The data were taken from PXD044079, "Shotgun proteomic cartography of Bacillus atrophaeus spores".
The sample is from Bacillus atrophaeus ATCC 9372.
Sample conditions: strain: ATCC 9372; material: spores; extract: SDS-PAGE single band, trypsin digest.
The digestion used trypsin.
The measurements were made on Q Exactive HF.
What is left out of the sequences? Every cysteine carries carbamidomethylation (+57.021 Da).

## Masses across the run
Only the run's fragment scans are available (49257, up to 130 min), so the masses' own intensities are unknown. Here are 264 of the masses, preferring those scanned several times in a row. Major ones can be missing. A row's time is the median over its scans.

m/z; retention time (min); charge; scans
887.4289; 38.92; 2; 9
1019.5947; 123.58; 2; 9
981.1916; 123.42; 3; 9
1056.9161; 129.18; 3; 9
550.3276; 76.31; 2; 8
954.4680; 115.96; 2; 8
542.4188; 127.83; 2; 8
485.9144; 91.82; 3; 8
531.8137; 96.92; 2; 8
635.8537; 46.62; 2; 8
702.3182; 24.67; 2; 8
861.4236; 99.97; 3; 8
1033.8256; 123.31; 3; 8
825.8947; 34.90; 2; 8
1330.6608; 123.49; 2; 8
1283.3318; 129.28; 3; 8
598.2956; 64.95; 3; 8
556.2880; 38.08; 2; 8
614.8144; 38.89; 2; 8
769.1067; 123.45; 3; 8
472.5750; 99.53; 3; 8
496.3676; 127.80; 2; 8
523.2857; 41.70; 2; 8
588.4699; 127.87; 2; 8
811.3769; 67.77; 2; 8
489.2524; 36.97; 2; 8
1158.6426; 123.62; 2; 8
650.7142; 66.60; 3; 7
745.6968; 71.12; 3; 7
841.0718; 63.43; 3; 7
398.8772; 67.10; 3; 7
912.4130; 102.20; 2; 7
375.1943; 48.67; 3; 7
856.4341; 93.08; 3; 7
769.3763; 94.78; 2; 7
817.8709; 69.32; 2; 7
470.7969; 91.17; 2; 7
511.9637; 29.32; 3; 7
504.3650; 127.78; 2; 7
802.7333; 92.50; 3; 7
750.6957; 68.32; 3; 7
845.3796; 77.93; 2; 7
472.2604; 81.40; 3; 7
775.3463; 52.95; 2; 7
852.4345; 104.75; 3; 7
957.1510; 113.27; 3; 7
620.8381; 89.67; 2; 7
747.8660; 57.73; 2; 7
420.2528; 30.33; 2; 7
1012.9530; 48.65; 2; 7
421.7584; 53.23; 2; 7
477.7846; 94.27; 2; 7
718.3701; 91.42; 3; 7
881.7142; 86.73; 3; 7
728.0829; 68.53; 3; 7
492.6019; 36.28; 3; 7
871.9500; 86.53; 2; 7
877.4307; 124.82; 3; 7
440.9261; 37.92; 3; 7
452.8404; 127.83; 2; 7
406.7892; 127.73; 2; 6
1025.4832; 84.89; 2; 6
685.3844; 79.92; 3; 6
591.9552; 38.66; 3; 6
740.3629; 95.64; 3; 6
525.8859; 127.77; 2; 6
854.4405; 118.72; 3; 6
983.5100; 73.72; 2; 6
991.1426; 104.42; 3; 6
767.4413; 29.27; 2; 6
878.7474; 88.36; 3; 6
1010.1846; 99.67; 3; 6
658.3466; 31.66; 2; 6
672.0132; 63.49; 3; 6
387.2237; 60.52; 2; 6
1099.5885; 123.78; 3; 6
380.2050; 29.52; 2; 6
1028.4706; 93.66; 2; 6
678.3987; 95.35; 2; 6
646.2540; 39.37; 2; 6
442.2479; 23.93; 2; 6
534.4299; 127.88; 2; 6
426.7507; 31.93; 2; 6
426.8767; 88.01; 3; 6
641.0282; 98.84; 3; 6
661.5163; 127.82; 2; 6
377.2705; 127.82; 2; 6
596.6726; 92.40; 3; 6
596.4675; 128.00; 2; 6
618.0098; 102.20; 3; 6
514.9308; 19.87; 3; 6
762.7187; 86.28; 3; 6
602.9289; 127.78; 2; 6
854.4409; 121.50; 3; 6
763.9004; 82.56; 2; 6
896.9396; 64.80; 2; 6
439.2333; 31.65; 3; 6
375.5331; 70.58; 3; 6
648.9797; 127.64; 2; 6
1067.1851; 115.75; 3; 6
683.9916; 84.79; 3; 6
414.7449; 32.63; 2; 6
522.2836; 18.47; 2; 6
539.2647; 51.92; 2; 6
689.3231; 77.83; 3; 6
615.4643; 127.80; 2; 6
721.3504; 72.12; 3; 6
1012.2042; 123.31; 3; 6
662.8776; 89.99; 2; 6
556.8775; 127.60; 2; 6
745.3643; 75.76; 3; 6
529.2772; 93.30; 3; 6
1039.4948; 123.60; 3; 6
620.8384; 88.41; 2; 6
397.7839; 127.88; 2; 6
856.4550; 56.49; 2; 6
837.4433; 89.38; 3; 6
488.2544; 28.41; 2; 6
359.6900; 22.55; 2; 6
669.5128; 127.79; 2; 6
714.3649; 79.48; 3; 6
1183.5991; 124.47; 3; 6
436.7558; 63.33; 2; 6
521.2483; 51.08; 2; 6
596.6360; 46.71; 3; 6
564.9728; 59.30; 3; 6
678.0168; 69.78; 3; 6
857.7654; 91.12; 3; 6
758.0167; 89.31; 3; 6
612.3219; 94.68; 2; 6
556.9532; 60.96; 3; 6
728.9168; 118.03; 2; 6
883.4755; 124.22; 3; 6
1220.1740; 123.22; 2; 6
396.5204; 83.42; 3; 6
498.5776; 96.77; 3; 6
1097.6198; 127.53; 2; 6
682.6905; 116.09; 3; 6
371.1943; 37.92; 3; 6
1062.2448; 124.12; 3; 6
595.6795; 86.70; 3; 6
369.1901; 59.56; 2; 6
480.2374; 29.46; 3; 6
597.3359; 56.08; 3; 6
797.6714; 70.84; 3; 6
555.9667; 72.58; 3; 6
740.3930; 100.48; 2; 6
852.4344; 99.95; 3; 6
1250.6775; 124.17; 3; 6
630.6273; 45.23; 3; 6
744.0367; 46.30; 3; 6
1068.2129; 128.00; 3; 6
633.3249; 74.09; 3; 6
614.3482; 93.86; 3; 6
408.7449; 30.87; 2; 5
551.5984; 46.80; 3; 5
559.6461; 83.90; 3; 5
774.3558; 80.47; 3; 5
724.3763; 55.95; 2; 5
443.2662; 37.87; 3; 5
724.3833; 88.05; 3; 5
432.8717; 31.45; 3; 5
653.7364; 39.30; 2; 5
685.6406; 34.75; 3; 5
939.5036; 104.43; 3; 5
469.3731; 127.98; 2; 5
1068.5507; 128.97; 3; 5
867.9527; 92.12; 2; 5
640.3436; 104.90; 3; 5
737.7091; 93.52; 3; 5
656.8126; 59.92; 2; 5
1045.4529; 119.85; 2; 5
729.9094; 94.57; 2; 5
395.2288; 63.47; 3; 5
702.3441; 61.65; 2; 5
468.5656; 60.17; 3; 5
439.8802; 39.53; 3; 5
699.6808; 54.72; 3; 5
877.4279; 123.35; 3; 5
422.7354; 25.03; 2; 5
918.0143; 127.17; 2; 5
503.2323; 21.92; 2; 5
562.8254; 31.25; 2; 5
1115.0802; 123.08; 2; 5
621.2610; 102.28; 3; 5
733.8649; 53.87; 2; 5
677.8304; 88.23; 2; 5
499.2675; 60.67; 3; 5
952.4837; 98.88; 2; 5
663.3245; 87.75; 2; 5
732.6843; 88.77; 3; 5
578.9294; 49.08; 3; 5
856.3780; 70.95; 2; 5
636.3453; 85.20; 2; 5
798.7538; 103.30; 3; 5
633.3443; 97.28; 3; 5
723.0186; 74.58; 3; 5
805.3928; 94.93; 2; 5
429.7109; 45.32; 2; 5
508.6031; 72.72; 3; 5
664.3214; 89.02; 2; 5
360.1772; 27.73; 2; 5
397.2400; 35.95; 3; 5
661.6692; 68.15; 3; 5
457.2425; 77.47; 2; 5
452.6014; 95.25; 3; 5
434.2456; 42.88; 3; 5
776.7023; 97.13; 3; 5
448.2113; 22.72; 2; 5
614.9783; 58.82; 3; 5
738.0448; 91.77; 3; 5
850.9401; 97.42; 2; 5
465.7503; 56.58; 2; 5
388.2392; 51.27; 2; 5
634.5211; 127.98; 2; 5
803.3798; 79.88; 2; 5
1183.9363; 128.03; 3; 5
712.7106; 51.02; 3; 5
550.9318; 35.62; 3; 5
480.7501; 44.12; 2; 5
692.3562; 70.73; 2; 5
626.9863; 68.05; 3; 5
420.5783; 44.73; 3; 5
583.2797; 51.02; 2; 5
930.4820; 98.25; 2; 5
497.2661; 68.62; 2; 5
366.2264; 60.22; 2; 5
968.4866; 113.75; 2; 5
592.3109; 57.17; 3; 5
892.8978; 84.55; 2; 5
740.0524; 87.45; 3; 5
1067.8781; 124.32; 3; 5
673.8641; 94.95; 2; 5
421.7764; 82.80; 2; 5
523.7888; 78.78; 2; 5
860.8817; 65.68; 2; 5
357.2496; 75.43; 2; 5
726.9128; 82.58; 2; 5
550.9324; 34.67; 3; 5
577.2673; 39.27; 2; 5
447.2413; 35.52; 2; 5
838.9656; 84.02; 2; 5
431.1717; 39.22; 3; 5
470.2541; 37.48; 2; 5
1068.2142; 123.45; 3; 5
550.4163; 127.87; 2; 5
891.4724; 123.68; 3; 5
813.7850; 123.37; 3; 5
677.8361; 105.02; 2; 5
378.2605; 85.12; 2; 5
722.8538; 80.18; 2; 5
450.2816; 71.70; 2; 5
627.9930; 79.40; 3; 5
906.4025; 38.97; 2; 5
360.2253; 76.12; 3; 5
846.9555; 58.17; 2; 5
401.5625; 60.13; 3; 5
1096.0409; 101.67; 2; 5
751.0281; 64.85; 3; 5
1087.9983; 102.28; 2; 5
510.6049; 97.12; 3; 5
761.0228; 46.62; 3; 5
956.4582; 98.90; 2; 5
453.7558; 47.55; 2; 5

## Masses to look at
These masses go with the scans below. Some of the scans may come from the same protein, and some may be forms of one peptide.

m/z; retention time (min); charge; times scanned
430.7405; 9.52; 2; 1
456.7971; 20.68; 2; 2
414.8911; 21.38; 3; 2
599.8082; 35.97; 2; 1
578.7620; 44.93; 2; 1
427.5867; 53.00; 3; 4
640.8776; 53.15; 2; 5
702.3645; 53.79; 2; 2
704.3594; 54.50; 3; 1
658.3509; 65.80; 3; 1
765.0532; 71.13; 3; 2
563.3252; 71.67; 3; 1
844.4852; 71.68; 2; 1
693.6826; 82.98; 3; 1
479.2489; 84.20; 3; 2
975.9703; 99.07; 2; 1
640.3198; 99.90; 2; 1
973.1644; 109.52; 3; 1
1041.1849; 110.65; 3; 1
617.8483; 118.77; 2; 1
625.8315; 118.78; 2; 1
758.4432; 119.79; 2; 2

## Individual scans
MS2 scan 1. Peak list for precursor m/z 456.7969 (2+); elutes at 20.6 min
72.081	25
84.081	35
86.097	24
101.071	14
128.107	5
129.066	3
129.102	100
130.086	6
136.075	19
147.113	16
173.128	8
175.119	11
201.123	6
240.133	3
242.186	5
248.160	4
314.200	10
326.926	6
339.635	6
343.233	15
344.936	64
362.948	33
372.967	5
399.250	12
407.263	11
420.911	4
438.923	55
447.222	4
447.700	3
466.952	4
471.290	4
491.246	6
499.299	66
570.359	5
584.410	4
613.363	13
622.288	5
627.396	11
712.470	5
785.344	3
Likeliest peptide: VTQKIPVK
Confidence: firm, 99%
Assignments:
Imm-V 72.081
Imm-K-NH3 84.081
Imm-L/I 86.097
Imm-Q 101.071
y1-H2O 129.102
y1-NH3 130.086
y1 147.113
a2 173.128
b2 201.123
y3 343.233
y7++ 407.263
b5 570.359
y5 584.410
y6 712.470

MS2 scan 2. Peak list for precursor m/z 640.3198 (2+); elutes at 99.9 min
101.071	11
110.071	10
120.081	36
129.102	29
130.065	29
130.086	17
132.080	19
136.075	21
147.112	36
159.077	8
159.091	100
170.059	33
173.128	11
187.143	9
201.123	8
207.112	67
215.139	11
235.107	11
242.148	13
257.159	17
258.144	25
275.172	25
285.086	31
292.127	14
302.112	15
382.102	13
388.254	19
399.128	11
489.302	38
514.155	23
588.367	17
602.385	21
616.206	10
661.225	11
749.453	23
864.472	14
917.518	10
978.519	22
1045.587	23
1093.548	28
Likeliest peptide: WDNDFLTIQK
Confidence: firm, 99%
Assignments:
Imm-Q 101.071
Imm-F 120.081
y1-H2O 129.102
y1-NH3 130.086
y1 147.112
Imm-W 159.091
internal-LT-CO 187.143
internal-LT 215.139
internal-IQ 242.148
y2-H2O 257.159
y2-NH3 258.144
y2 275.172
b2 302.112
y3 388.254
b3-NH3 399.128
y4 489.302
b4-NH3 514.155
y5 602.385
b5-NH3 661.225
y6 749.453
y7 864.472
y8 978.519
y9 1093.548

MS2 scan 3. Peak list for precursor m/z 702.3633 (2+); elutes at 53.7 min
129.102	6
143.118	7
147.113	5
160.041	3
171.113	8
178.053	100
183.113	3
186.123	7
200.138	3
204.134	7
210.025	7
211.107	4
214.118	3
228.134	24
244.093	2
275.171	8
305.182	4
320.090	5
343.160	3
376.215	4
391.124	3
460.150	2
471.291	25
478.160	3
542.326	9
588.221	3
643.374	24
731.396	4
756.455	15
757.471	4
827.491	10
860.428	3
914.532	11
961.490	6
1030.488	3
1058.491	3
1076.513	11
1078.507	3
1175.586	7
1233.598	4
Likeliest peptide: VAGDM[+15.9949]SAITAPVAGK
Confidence: firm, 99%
Assignments:
y1-H2O 129.102
a2 143.118
y1 147.113
b2 171.113
y2-H2O 186.123
a3 200.138
y2 204.134
b3 228.134
internal-AGD 244.093
y3 275.171
internal-GDM[+15.9949] 320.090
b4 343.160
internal-AGDM[+15.9949] 391.124
y5 471.291
y6 542.326
y7 643.374
y8 756.455
y9 827.491
y10 914.532
b11 1030.488
y13 1233.598

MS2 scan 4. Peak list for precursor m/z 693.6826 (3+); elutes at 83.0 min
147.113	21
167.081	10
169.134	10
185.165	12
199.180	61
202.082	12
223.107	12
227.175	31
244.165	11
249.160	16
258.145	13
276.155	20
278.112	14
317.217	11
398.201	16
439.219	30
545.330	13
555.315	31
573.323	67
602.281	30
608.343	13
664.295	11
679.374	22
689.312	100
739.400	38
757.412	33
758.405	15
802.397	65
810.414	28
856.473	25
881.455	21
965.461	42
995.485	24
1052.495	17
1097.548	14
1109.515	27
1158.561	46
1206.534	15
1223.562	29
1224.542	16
Likeliest peptide: KTETIPSVNGSYLSYYEK
Confidence: firm, 99%
Assignments:
y1 147.113
y2-H2O 258.145
y2 276.155
internal-PSVN 398.201
y3 439.219
a5 545.330
b5-H2O 555.315
b5 573.323
y4 602.281
y5 689.312
b7-H2O 739.400
b7 757.412
y6 802.397
b8 856.473
y7 965.461
y8 1052.495
b11-NH3 1097.548
y9 1109.515
y10-NH3 1206.534
y10 1223.562

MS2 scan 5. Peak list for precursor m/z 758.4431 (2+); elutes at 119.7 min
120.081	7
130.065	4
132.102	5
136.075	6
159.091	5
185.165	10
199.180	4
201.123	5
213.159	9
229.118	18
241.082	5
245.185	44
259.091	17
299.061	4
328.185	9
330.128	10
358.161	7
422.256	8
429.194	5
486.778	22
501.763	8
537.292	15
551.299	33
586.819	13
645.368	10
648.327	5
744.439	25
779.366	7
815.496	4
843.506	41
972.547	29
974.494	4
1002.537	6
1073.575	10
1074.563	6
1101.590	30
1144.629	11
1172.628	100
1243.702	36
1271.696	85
Likeliest peptide: FRLVEVVEEAVII
Confidence: firm, 99%
Assignments:
Imm-F 120.081
y1 132.102
internal-LV-CO 185.165
internal-VE-CO 201.123
internal-LV 213.159
internal-VE 229.118
internal-EE-H2O 241.082
y2 245.185
internal-EE 259.091
internal-VEV 328.185
internal-EEA 330.128
internal-VEE 358.161
b7++ 422.256
internal-VEEA 429.194
b8++ 486.778
b9++ 551.299
b10++ 586.819
b5 645.368
b6 744.439
b7 843.506
b8 972.547
b9 1101.590
a10 1144.629
b10 1172.628
a11 1243.702
b11 1271.696

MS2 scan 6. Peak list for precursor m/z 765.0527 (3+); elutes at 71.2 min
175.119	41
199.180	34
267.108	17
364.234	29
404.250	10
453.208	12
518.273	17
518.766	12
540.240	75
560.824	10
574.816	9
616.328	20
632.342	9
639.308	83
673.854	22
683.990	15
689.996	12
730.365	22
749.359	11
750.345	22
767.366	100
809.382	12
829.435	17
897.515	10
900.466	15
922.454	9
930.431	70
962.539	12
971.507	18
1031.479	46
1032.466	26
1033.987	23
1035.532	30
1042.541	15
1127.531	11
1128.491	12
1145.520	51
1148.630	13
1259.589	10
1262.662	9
Likeliest peptide: LIHEGKLEDINTYQVSYDR
Confidence: firm, 99%
Assignments:
y1 175.119
a2 199.180
internal-HE 267.108
b3 364.234
y3 453.208
b9++ 518.273
y4 540.240
b10++ 574.816
y5 639.308
b12-NH3++ 673.854
y6-H2O 749.359
y6-NH3 750.345
y6 767.366
y7 930.431
y8 1031.479
y17++ 1033.987
b9 1035.532
y9-NH3 1128.491
y9 1145.520
b10 1148.630
b11 1262.662

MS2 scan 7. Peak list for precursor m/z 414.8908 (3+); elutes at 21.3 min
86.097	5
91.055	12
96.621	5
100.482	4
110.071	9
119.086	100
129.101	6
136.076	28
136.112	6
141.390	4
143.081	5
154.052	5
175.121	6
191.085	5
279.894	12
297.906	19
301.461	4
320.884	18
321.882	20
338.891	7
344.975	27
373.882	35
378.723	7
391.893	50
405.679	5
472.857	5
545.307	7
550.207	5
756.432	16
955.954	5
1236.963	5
Likeliest peptide: unknown

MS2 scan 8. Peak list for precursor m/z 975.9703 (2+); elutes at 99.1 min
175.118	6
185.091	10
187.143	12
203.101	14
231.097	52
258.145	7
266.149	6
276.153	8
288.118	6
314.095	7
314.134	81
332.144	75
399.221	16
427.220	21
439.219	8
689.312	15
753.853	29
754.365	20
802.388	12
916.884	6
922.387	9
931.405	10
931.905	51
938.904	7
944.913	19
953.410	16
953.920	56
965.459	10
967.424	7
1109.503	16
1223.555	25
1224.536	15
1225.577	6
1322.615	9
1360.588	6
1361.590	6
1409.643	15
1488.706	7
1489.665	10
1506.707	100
Relative to scan 4, the neutral mass is about 128.10 Da lighter. The peaks in common include that scan's y2, y3, y5, y6, y7, y9 and y10.
Likeliest peptide: TETIPSVNGSYLSYYEK
Confidence: firm, 99%
Assignments:
internal-PS 185.091
a2 203.101
b2 231.097
y2-H2O 258.145
y2 276.153
b3-H2O 314.134
b3 332.144
internal-TIPS 399.221
b4-H2O 427.220
y3 439.219
y5 689.312
y13++ 753.853
y6 802.388
y7 965.459
y9 1109.503
y10 1223.555
y11 1322.615
y12 1409.643
y13-H2O 1488.706
y13-NH3 1489.665
y13 1506.707

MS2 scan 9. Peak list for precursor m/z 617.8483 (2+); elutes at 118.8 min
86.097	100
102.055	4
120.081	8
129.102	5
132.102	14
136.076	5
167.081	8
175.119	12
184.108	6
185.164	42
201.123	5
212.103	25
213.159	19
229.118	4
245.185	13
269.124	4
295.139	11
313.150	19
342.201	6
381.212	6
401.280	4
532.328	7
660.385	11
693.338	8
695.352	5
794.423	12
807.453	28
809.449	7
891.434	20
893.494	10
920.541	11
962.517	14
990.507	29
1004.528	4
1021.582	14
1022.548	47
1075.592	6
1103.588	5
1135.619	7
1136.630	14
Relative to scan 5, this peptide measures about 281.19 Da lighter. Shared peaks include scan 5's y1 and y2. Shifted by that mass: scan 5's b10 to 891.434 (b8 here), b11 to 990.507 (b9 here).
Likeliest peptide: LVEVVEEAVII with a sodium ion in place of a proton (+21.982 Da); the site is not settled
Confidence: good, 90%
Assignments:
Imm-L/I 86.097
Imm-E 102.055
y1 132.102
a2 185.164
internal-VE-CO 201.123
b2 213.159
internal-VE 229.118
y2 245.185
b3 342.201
y6 695.352
y7 794.423
b8 891.434
y8 893.494
a9 962.517
b9 990.507
y9-H2O 1004.528
y9 1022.548
a10 1075.592
b10 1103.588

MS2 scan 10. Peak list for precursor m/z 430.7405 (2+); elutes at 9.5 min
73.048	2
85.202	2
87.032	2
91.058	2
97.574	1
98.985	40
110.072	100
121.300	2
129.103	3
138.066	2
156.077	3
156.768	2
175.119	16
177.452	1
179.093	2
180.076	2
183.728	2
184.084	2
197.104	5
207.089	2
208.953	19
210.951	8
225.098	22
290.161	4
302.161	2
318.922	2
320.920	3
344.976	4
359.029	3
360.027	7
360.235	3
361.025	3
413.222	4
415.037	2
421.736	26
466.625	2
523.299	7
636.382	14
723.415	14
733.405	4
Likeliest peptide: HSLYGKR
Confidence: firm, 99%
Assignments:
Imm-H 110.072
y1 175.119
a2 197.104
b2-H2O 207.089
b2 225.098
y3 360.235
prec-H2O++ 421.736
y4 523.299
y5 636.382
y6 723.415

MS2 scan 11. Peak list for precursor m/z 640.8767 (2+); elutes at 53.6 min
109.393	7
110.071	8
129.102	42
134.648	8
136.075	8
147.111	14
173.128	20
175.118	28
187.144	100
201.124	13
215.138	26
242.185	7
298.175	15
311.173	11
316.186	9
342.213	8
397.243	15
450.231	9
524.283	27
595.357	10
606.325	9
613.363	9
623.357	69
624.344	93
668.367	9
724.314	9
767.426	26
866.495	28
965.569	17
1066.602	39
Likeliest peptide: TITVVVETYKK
Confidence: firm, 99%
Assignments:
y1-H2O 129.102
Imm-Y 136.075
y1 147.111
internal-TV-CO 173.128
a2 187.144
internal-TV 201.124
b2 215.138
b3-H2O 298.175
b3 316.186
b4-H2O 397.243
y5 668.367
y6 767.426
y7 866.495
y8 965.569
y9 1066.602

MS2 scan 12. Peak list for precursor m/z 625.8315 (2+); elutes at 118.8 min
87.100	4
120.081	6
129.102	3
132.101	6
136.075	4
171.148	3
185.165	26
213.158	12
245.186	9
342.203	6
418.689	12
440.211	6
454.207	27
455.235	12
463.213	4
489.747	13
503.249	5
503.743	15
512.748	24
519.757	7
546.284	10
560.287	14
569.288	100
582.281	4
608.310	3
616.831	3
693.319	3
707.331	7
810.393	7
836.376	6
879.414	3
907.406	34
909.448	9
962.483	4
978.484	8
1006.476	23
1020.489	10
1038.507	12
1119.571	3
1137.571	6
Compared with scan 9, this peptide measures about 15.97 Da heavier. The peaks in common include scan 9's b2, b3, y1 and y2. Shifted by that mass: scan 9's b8 to 907.406, b9 to 1006.476, b10 to 1119.571, y7 to 810.393, y8 to 909.448.
Likeliest peptide: LVEVVEEAVII and a calcium ion in place of two protons (+37.947 Da), position not fixed by the fragments
Confidence: good, 90%
Assignments:
y1 132.101
a2 185.165
b2 213.158
y2 245.186
b3 342.203
y5 582.281
prec-H2O++ 616.831
y6-H2O 693.319
y7 810.393
b7 836.376
a8 879.414
b8 907.406
y8 909.448
a9 978.484
b9 1006.476
y9-H2O 1020.489
y9 1038.507
b10 1119.571
y10 1137.571

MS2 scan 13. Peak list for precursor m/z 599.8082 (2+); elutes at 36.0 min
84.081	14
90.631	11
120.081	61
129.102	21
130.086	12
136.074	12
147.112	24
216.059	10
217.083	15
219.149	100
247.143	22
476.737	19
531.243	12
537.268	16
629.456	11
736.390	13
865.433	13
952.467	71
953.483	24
Likeliest peptide: FVSEAKDFQK
Confidence: firm, 99%
Assignments:
Imm-K-NH3 84.081
Imm-F 120.081
y1-H2O 129.102
y1-NH3 130.086
y1 147.112
internal-SE 217.083
a2 219.149
b2 247.143
y8++ 476.737
y4 537.268
y6 736.390
y7 865.433
y8 952.467

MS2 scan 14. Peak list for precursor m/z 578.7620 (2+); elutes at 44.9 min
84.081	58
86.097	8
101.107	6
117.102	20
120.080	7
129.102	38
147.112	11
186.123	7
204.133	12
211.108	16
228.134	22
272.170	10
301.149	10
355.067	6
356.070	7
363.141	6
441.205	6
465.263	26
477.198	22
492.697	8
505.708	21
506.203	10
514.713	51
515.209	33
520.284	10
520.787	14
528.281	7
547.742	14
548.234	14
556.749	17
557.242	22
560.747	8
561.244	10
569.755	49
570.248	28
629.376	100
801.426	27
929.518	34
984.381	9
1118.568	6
Likeliest peptide: none found

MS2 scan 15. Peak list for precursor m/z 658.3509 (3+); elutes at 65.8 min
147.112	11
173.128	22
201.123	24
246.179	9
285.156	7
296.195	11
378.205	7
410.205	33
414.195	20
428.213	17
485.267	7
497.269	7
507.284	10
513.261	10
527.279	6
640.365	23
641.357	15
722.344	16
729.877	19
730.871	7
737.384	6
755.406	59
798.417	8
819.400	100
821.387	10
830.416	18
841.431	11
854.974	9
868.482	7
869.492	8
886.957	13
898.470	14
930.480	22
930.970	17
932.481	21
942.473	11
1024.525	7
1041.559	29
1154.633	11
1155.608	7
Likeliest peptide: ISISNPSDKVLPGM[+15.9949]NASVK
Confidence: firm, 99%
Assignments:
y1 147.112
a2 173.128
b2 201.123
y2 246.179
b3-H2O 296.195
y8-CH4SO++ 378.205
y8++ 410.205
internal-PSDK 428.213
b5-H2O 497.269
internal-PSDKV 527.279
internal-PSDKVL 640.365
y7 722.344
y14++ 729.877
y16-CH4SO++ 798.417
y8 819.400
y16++ 830.416
y9-CH4SO 868.482
y17++ 886.957
y18-CH4SO++ 898.470
y18++ 930.480
y9 932.481
b9 942.473
b10-NH3 1024.525
b10 1041.559
b11 1154.633

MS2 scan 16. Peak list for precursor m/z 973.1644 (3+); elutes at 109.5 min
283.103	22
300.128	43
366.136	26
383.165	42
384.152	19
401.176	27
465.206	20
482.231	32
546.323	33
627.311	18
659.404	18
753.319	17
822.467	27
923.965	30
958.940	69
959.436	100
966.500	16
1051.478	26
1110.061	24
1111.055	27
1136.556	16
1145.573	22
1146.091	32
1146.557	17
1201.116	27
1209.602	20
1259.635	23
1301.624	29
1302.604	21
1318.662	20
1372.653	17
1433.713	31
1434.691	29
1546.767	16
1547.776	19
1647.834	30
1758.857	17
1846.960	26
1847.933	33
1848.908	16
Likeliest peptide: NGQTVQAGTTIAQTIDMDHLYITANIK
Confidence: firm, 99%
Assignments:
b3-NH3 283.103
b3 300.128
b4-H2O 383.165
b4-NH3 384.152
b4 401.176
b5-H2O 482.231
y5 546.323
y6 659.404
y7 822.467
y16++ 923.965
y20++ 1110.061
y21-H2O++ 1136.556
y21++ 1145.573
y22-NH3++ 1201.116
y22++ 1209.602
y11-NH3 1301.624
y11 1318.662
y12 1433.713
y13 1546.767
y13 13C 1547.776
y14 1647.834
y15-NH3 1758.857
y16 1846.960

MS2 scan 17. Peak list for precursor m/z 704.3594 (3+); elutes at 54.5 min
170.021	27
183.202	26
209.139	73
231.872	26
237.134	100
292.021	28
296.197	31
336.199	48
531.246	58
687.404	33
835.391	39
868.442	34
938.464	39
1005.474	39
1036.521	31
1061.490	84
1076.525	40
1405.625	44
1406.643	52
Likeliest peptide: HVVIEKPMTATAEEGEELK
Confidence: good, 90%
Assignments:
a2 209.139
b2 237.134
b3 336.199
y9 1005.474
y10 1076.525
y13 1405.625

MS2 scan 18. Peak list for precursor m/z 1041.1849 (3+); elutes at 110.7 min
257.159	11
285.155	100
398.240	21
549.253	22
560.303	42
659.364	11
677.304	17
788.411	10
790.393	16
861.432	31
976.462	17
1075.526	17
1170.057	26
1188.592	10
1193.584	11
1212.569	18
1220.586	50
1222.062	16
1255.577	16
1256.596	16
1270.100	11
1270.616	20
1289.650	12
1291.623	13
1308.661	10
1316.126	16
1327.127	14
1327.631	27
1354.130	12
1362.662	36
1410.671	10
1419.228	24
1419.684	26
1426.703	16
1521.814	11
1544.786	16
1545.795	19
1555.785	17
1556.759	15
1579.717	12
Likeliest peptide: NAVIANVTGNNQEQLEHTIVDAIQSGEEK
Confidence: firm, 99%
Assignments:
a3 257.159
b3 285.155
b4 398.240
y5 549.253
y6 677.304
y7 790.393
y8 861.432
y9 976.462
y10 1075.526
y21++ 1170.057
y11 1188.592
y22++ 1220.586
y23++ 1270.100
y12 1289.650
y24++ 1327.127
y24++ 13C 1327.631
y25-NH3++ 1354.130
y25++ 1362.662
y26-NH3++ 1410.671
y13 1426.703
y14 1555.785

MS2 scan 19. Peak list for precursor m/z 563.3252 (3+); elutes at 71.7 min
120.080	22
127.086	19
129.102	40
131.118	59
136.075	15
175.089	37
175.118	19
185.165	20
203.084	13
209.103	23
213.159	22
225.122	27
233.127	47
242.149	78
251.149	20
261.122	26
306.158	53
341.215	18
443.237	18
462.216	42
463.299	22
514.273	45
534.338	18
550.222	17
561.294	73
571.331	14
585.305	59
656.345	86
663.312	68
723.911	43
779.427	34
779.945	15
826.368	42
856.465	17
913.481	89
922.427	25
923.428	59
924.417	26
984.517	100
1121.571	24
Likeliest peptide: LQVILHAGSIAAANGPR
Confidence: firm, 99%
Assignments:
y1 175.118
internal-VI-CO 185.165
internal-HA 209.103
internal-VI 213.159
b2-NH3 225.122
b2 242.149
internal-LH 251.149
b3 341.215
y4 443.237
internal-VILH 463.299
y5 514.273
y12++ 561.294
y6 585.305
y7 656.345
y15++ 723.911
y16-NH3++ 779.427
y9 856.465
y10 913.481
y11 984.517
y12 1121.571

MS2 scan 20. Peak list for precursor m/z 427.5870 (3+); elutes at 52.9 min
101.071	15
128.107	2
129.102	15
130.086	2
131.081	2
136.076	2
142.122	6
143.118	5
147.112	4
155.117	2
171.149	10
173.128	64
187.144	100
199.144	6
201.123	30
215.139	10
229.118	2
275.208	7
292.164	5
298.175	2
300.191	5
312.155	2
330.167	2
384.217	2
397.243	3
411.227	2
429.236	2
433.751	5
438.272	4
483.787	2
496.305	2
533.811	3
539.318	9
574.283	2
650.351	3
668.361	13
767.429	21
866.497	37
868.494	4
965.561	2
The same neutral mass as scan 11, at another charge. Shared peaks include that scan's b2, y1, y5, y6, y7 and y8.
Likeliest peptide: TITVVVETYKK
Confidence: firm, 99%
Assignments:
y1-H2O 129.102
y1-NH3 130.086
Imm-Y 136.076
y1 147.112
internal-VV-CO 171.149
internal-TV-CO 173.128
a2 187.144
internal-VV 199.144
internal-TV 201.123
b2 215.139
internal-VE 229.118
y2 275.208
internal-YK 292.164
b3-H2O 298.175
internal-TVV 300.191
internal-VET-H2O 312.155
internal-VET 330.167
y6++ 384.217
b4-H2O 397.243
internal-VVET 429.236
y7++ 433.751
y3 438.272
y9++ 533.811
y4 539.318
y5-H2O 650.351
y5 668.361
y6 767.429
y7 866.497
y8 965.561

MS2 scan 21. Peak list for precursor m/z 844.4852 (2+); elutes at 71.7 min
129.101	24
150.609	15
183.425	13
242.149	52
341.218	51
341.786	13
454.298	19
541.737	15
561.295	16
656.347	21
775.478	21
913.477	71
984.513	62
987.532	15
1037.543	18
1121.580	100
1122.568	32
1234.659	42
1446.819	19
Same neutral mass as scan 19, at another charge and at about the same time. Shared peaks include scan 19's b2, b3, y7, y10, y11, y12 and y12++.
Likeliest peptide: LQVILHAGSIAAANGPR
Confidence: good, 90%
Assignments:
b2 242.149
b3 341.218
b4 454.298
y12++ 561.295
y7 656.347
b7 775.478
y10 913.477
y11 984.513
y12 1121.580
y13 1234.659
y15 1446.819

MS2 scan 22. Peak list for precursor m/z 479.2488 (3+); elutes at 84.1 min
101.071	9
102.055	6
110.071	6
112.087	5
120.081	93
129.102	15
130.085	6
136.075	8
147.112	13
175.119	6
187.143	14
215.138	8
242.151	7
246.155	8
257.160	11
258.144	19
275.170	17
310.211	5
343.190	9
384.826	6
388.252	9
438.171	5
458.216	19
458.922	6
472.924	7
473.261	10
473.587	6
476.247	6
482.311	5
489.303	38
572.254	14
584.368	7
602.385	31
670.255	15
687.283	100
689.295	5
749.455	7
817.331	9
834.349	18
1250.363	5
Relative to scan 2, the neutral mass is about 156.10 Da heavier. The peaks in common include that scan's y1, y2, y3, y4, y5 and y6. Shifted by that mass: scan 2's b2 to 458.216 (b3 here).
Likeliest peptide: RWDNDFLTIQK
Confidence: firm, 99%
Assignments:
Imm-Q 101.071
Imm-R-NH3 112.087
Imm-F 120.081
y1-H2O 129.102
y1-NH3 130.085
y1 147.112
internal-LT-CO 187.143
internal-LT 215.138
internal-IQ 242.151
y2-H2O 257.160
y2-NH3 258.144
y2 275.170
b2 343.190
y3 388.252
b3 458.216
y4 489.303
b4 572.254
y5-H2O 584.368
y5 602.385
b5-NH3 670.255
b5 687.283
y6 749.455
b6-NH3 817.331
b6 834.349

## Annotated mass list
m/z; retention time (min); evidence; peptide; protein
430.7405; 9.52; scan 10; HSLYGKR; rpsQ
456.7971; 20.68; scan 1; VTQKIPVK; YhbJ (A0ABN3Z641)
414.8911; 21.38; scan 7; unlabelled; -
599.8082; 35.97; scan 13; FVSEAKDFQK; Integral inner membrane protein (A0ABM5M0P9)
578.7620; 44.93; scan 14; unlabelled; -
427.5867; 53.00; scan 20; TITVVVETYKK; rpsQ
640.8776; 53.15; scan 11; TITVVVETYKK; rpsQ
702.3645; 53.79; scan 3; VAGDM[+15.9949]SAITAPVAGK; YhbJ (A0ABN3Z641)
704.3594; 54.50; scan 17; HVVIEKPMTATAEEGEELK; Oxidoreductase (A0ABM5M1E2)
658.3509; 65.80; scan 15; ISISNPSDKVLPGM[+15.9949]NASVK; YhbJ (A0ABN3Z641)
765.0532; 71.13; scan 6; LIHEGKLEDINTYQVSYDR; Oxidoreductase (A0ABM5M1E2)
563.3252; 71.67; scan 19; LQVILHAGSIAAANGPR; Oxidoreductase (A0ABM5M1E2)
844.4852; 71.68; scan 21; LQVILHAGSIAAANGPR; Oxidoreductase (A0ABM5M1E2)
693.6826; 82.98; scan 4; KTETIPSVNGSYLSYYEK; Oxidoreductase (A0ABM5M1E2)
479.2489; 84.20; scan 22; RWDNDFLTIQK; Oxidoreductase (A0ABM5M1E2)
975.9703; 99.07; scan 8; TETIPSVNGSYLSYYEK; Oxidoreductase (A0ABM5M1E2)
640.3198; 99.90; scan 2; WDNDFLTIQK; Oxidoreductase (A0ABM5M1E2)
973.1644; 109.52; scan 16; NGQTVQAGTTIAQTIDMDHLYITANIK; YhbJ (A0ABN3Z641)
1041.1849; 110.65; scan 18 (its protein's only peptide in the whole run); NAVIANVTGNNQEQLEHTIVDAIQSGEEK; sspI (rests on one peptide)
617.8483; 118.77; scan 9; LVEVVEEAVII and a sodium ion in place of a proton (+21.982 Da), position not fixed by the fragments; rpsQ
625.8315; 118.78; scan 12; LVEVVEEAVII with a calcium ion in place of two protons (+37.947 Da) (unlocalised); rpsQ
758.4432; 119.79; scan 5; FRLVEVVEEAVII; rpsQ

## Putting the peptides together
- Scans 1, 3, 15 and 16: 4 peptides of YhbJ (BATR1942_02100, A0ABN3Z641). These scans cover residues 42-56, 100-126 and 181-207 of its 210 residues.
- Scans 2, 4, 6, 8, 17, 19, 21 and 22: 7 peptides of Oxidoreductase (BATR1942_14725, A0ABM5M1E2). These scans cover residues 89-107, 124-153, 220-236 and 289-306 of its 348 residues.
- Scans 5, 9, 10, 11, 12 and 20: 4 peptides of Small ribosomal subunit protein uS17 (rpsQ, A0ABM5M414). These scans cover residues 22-39 and 75-87 of its 87 residues.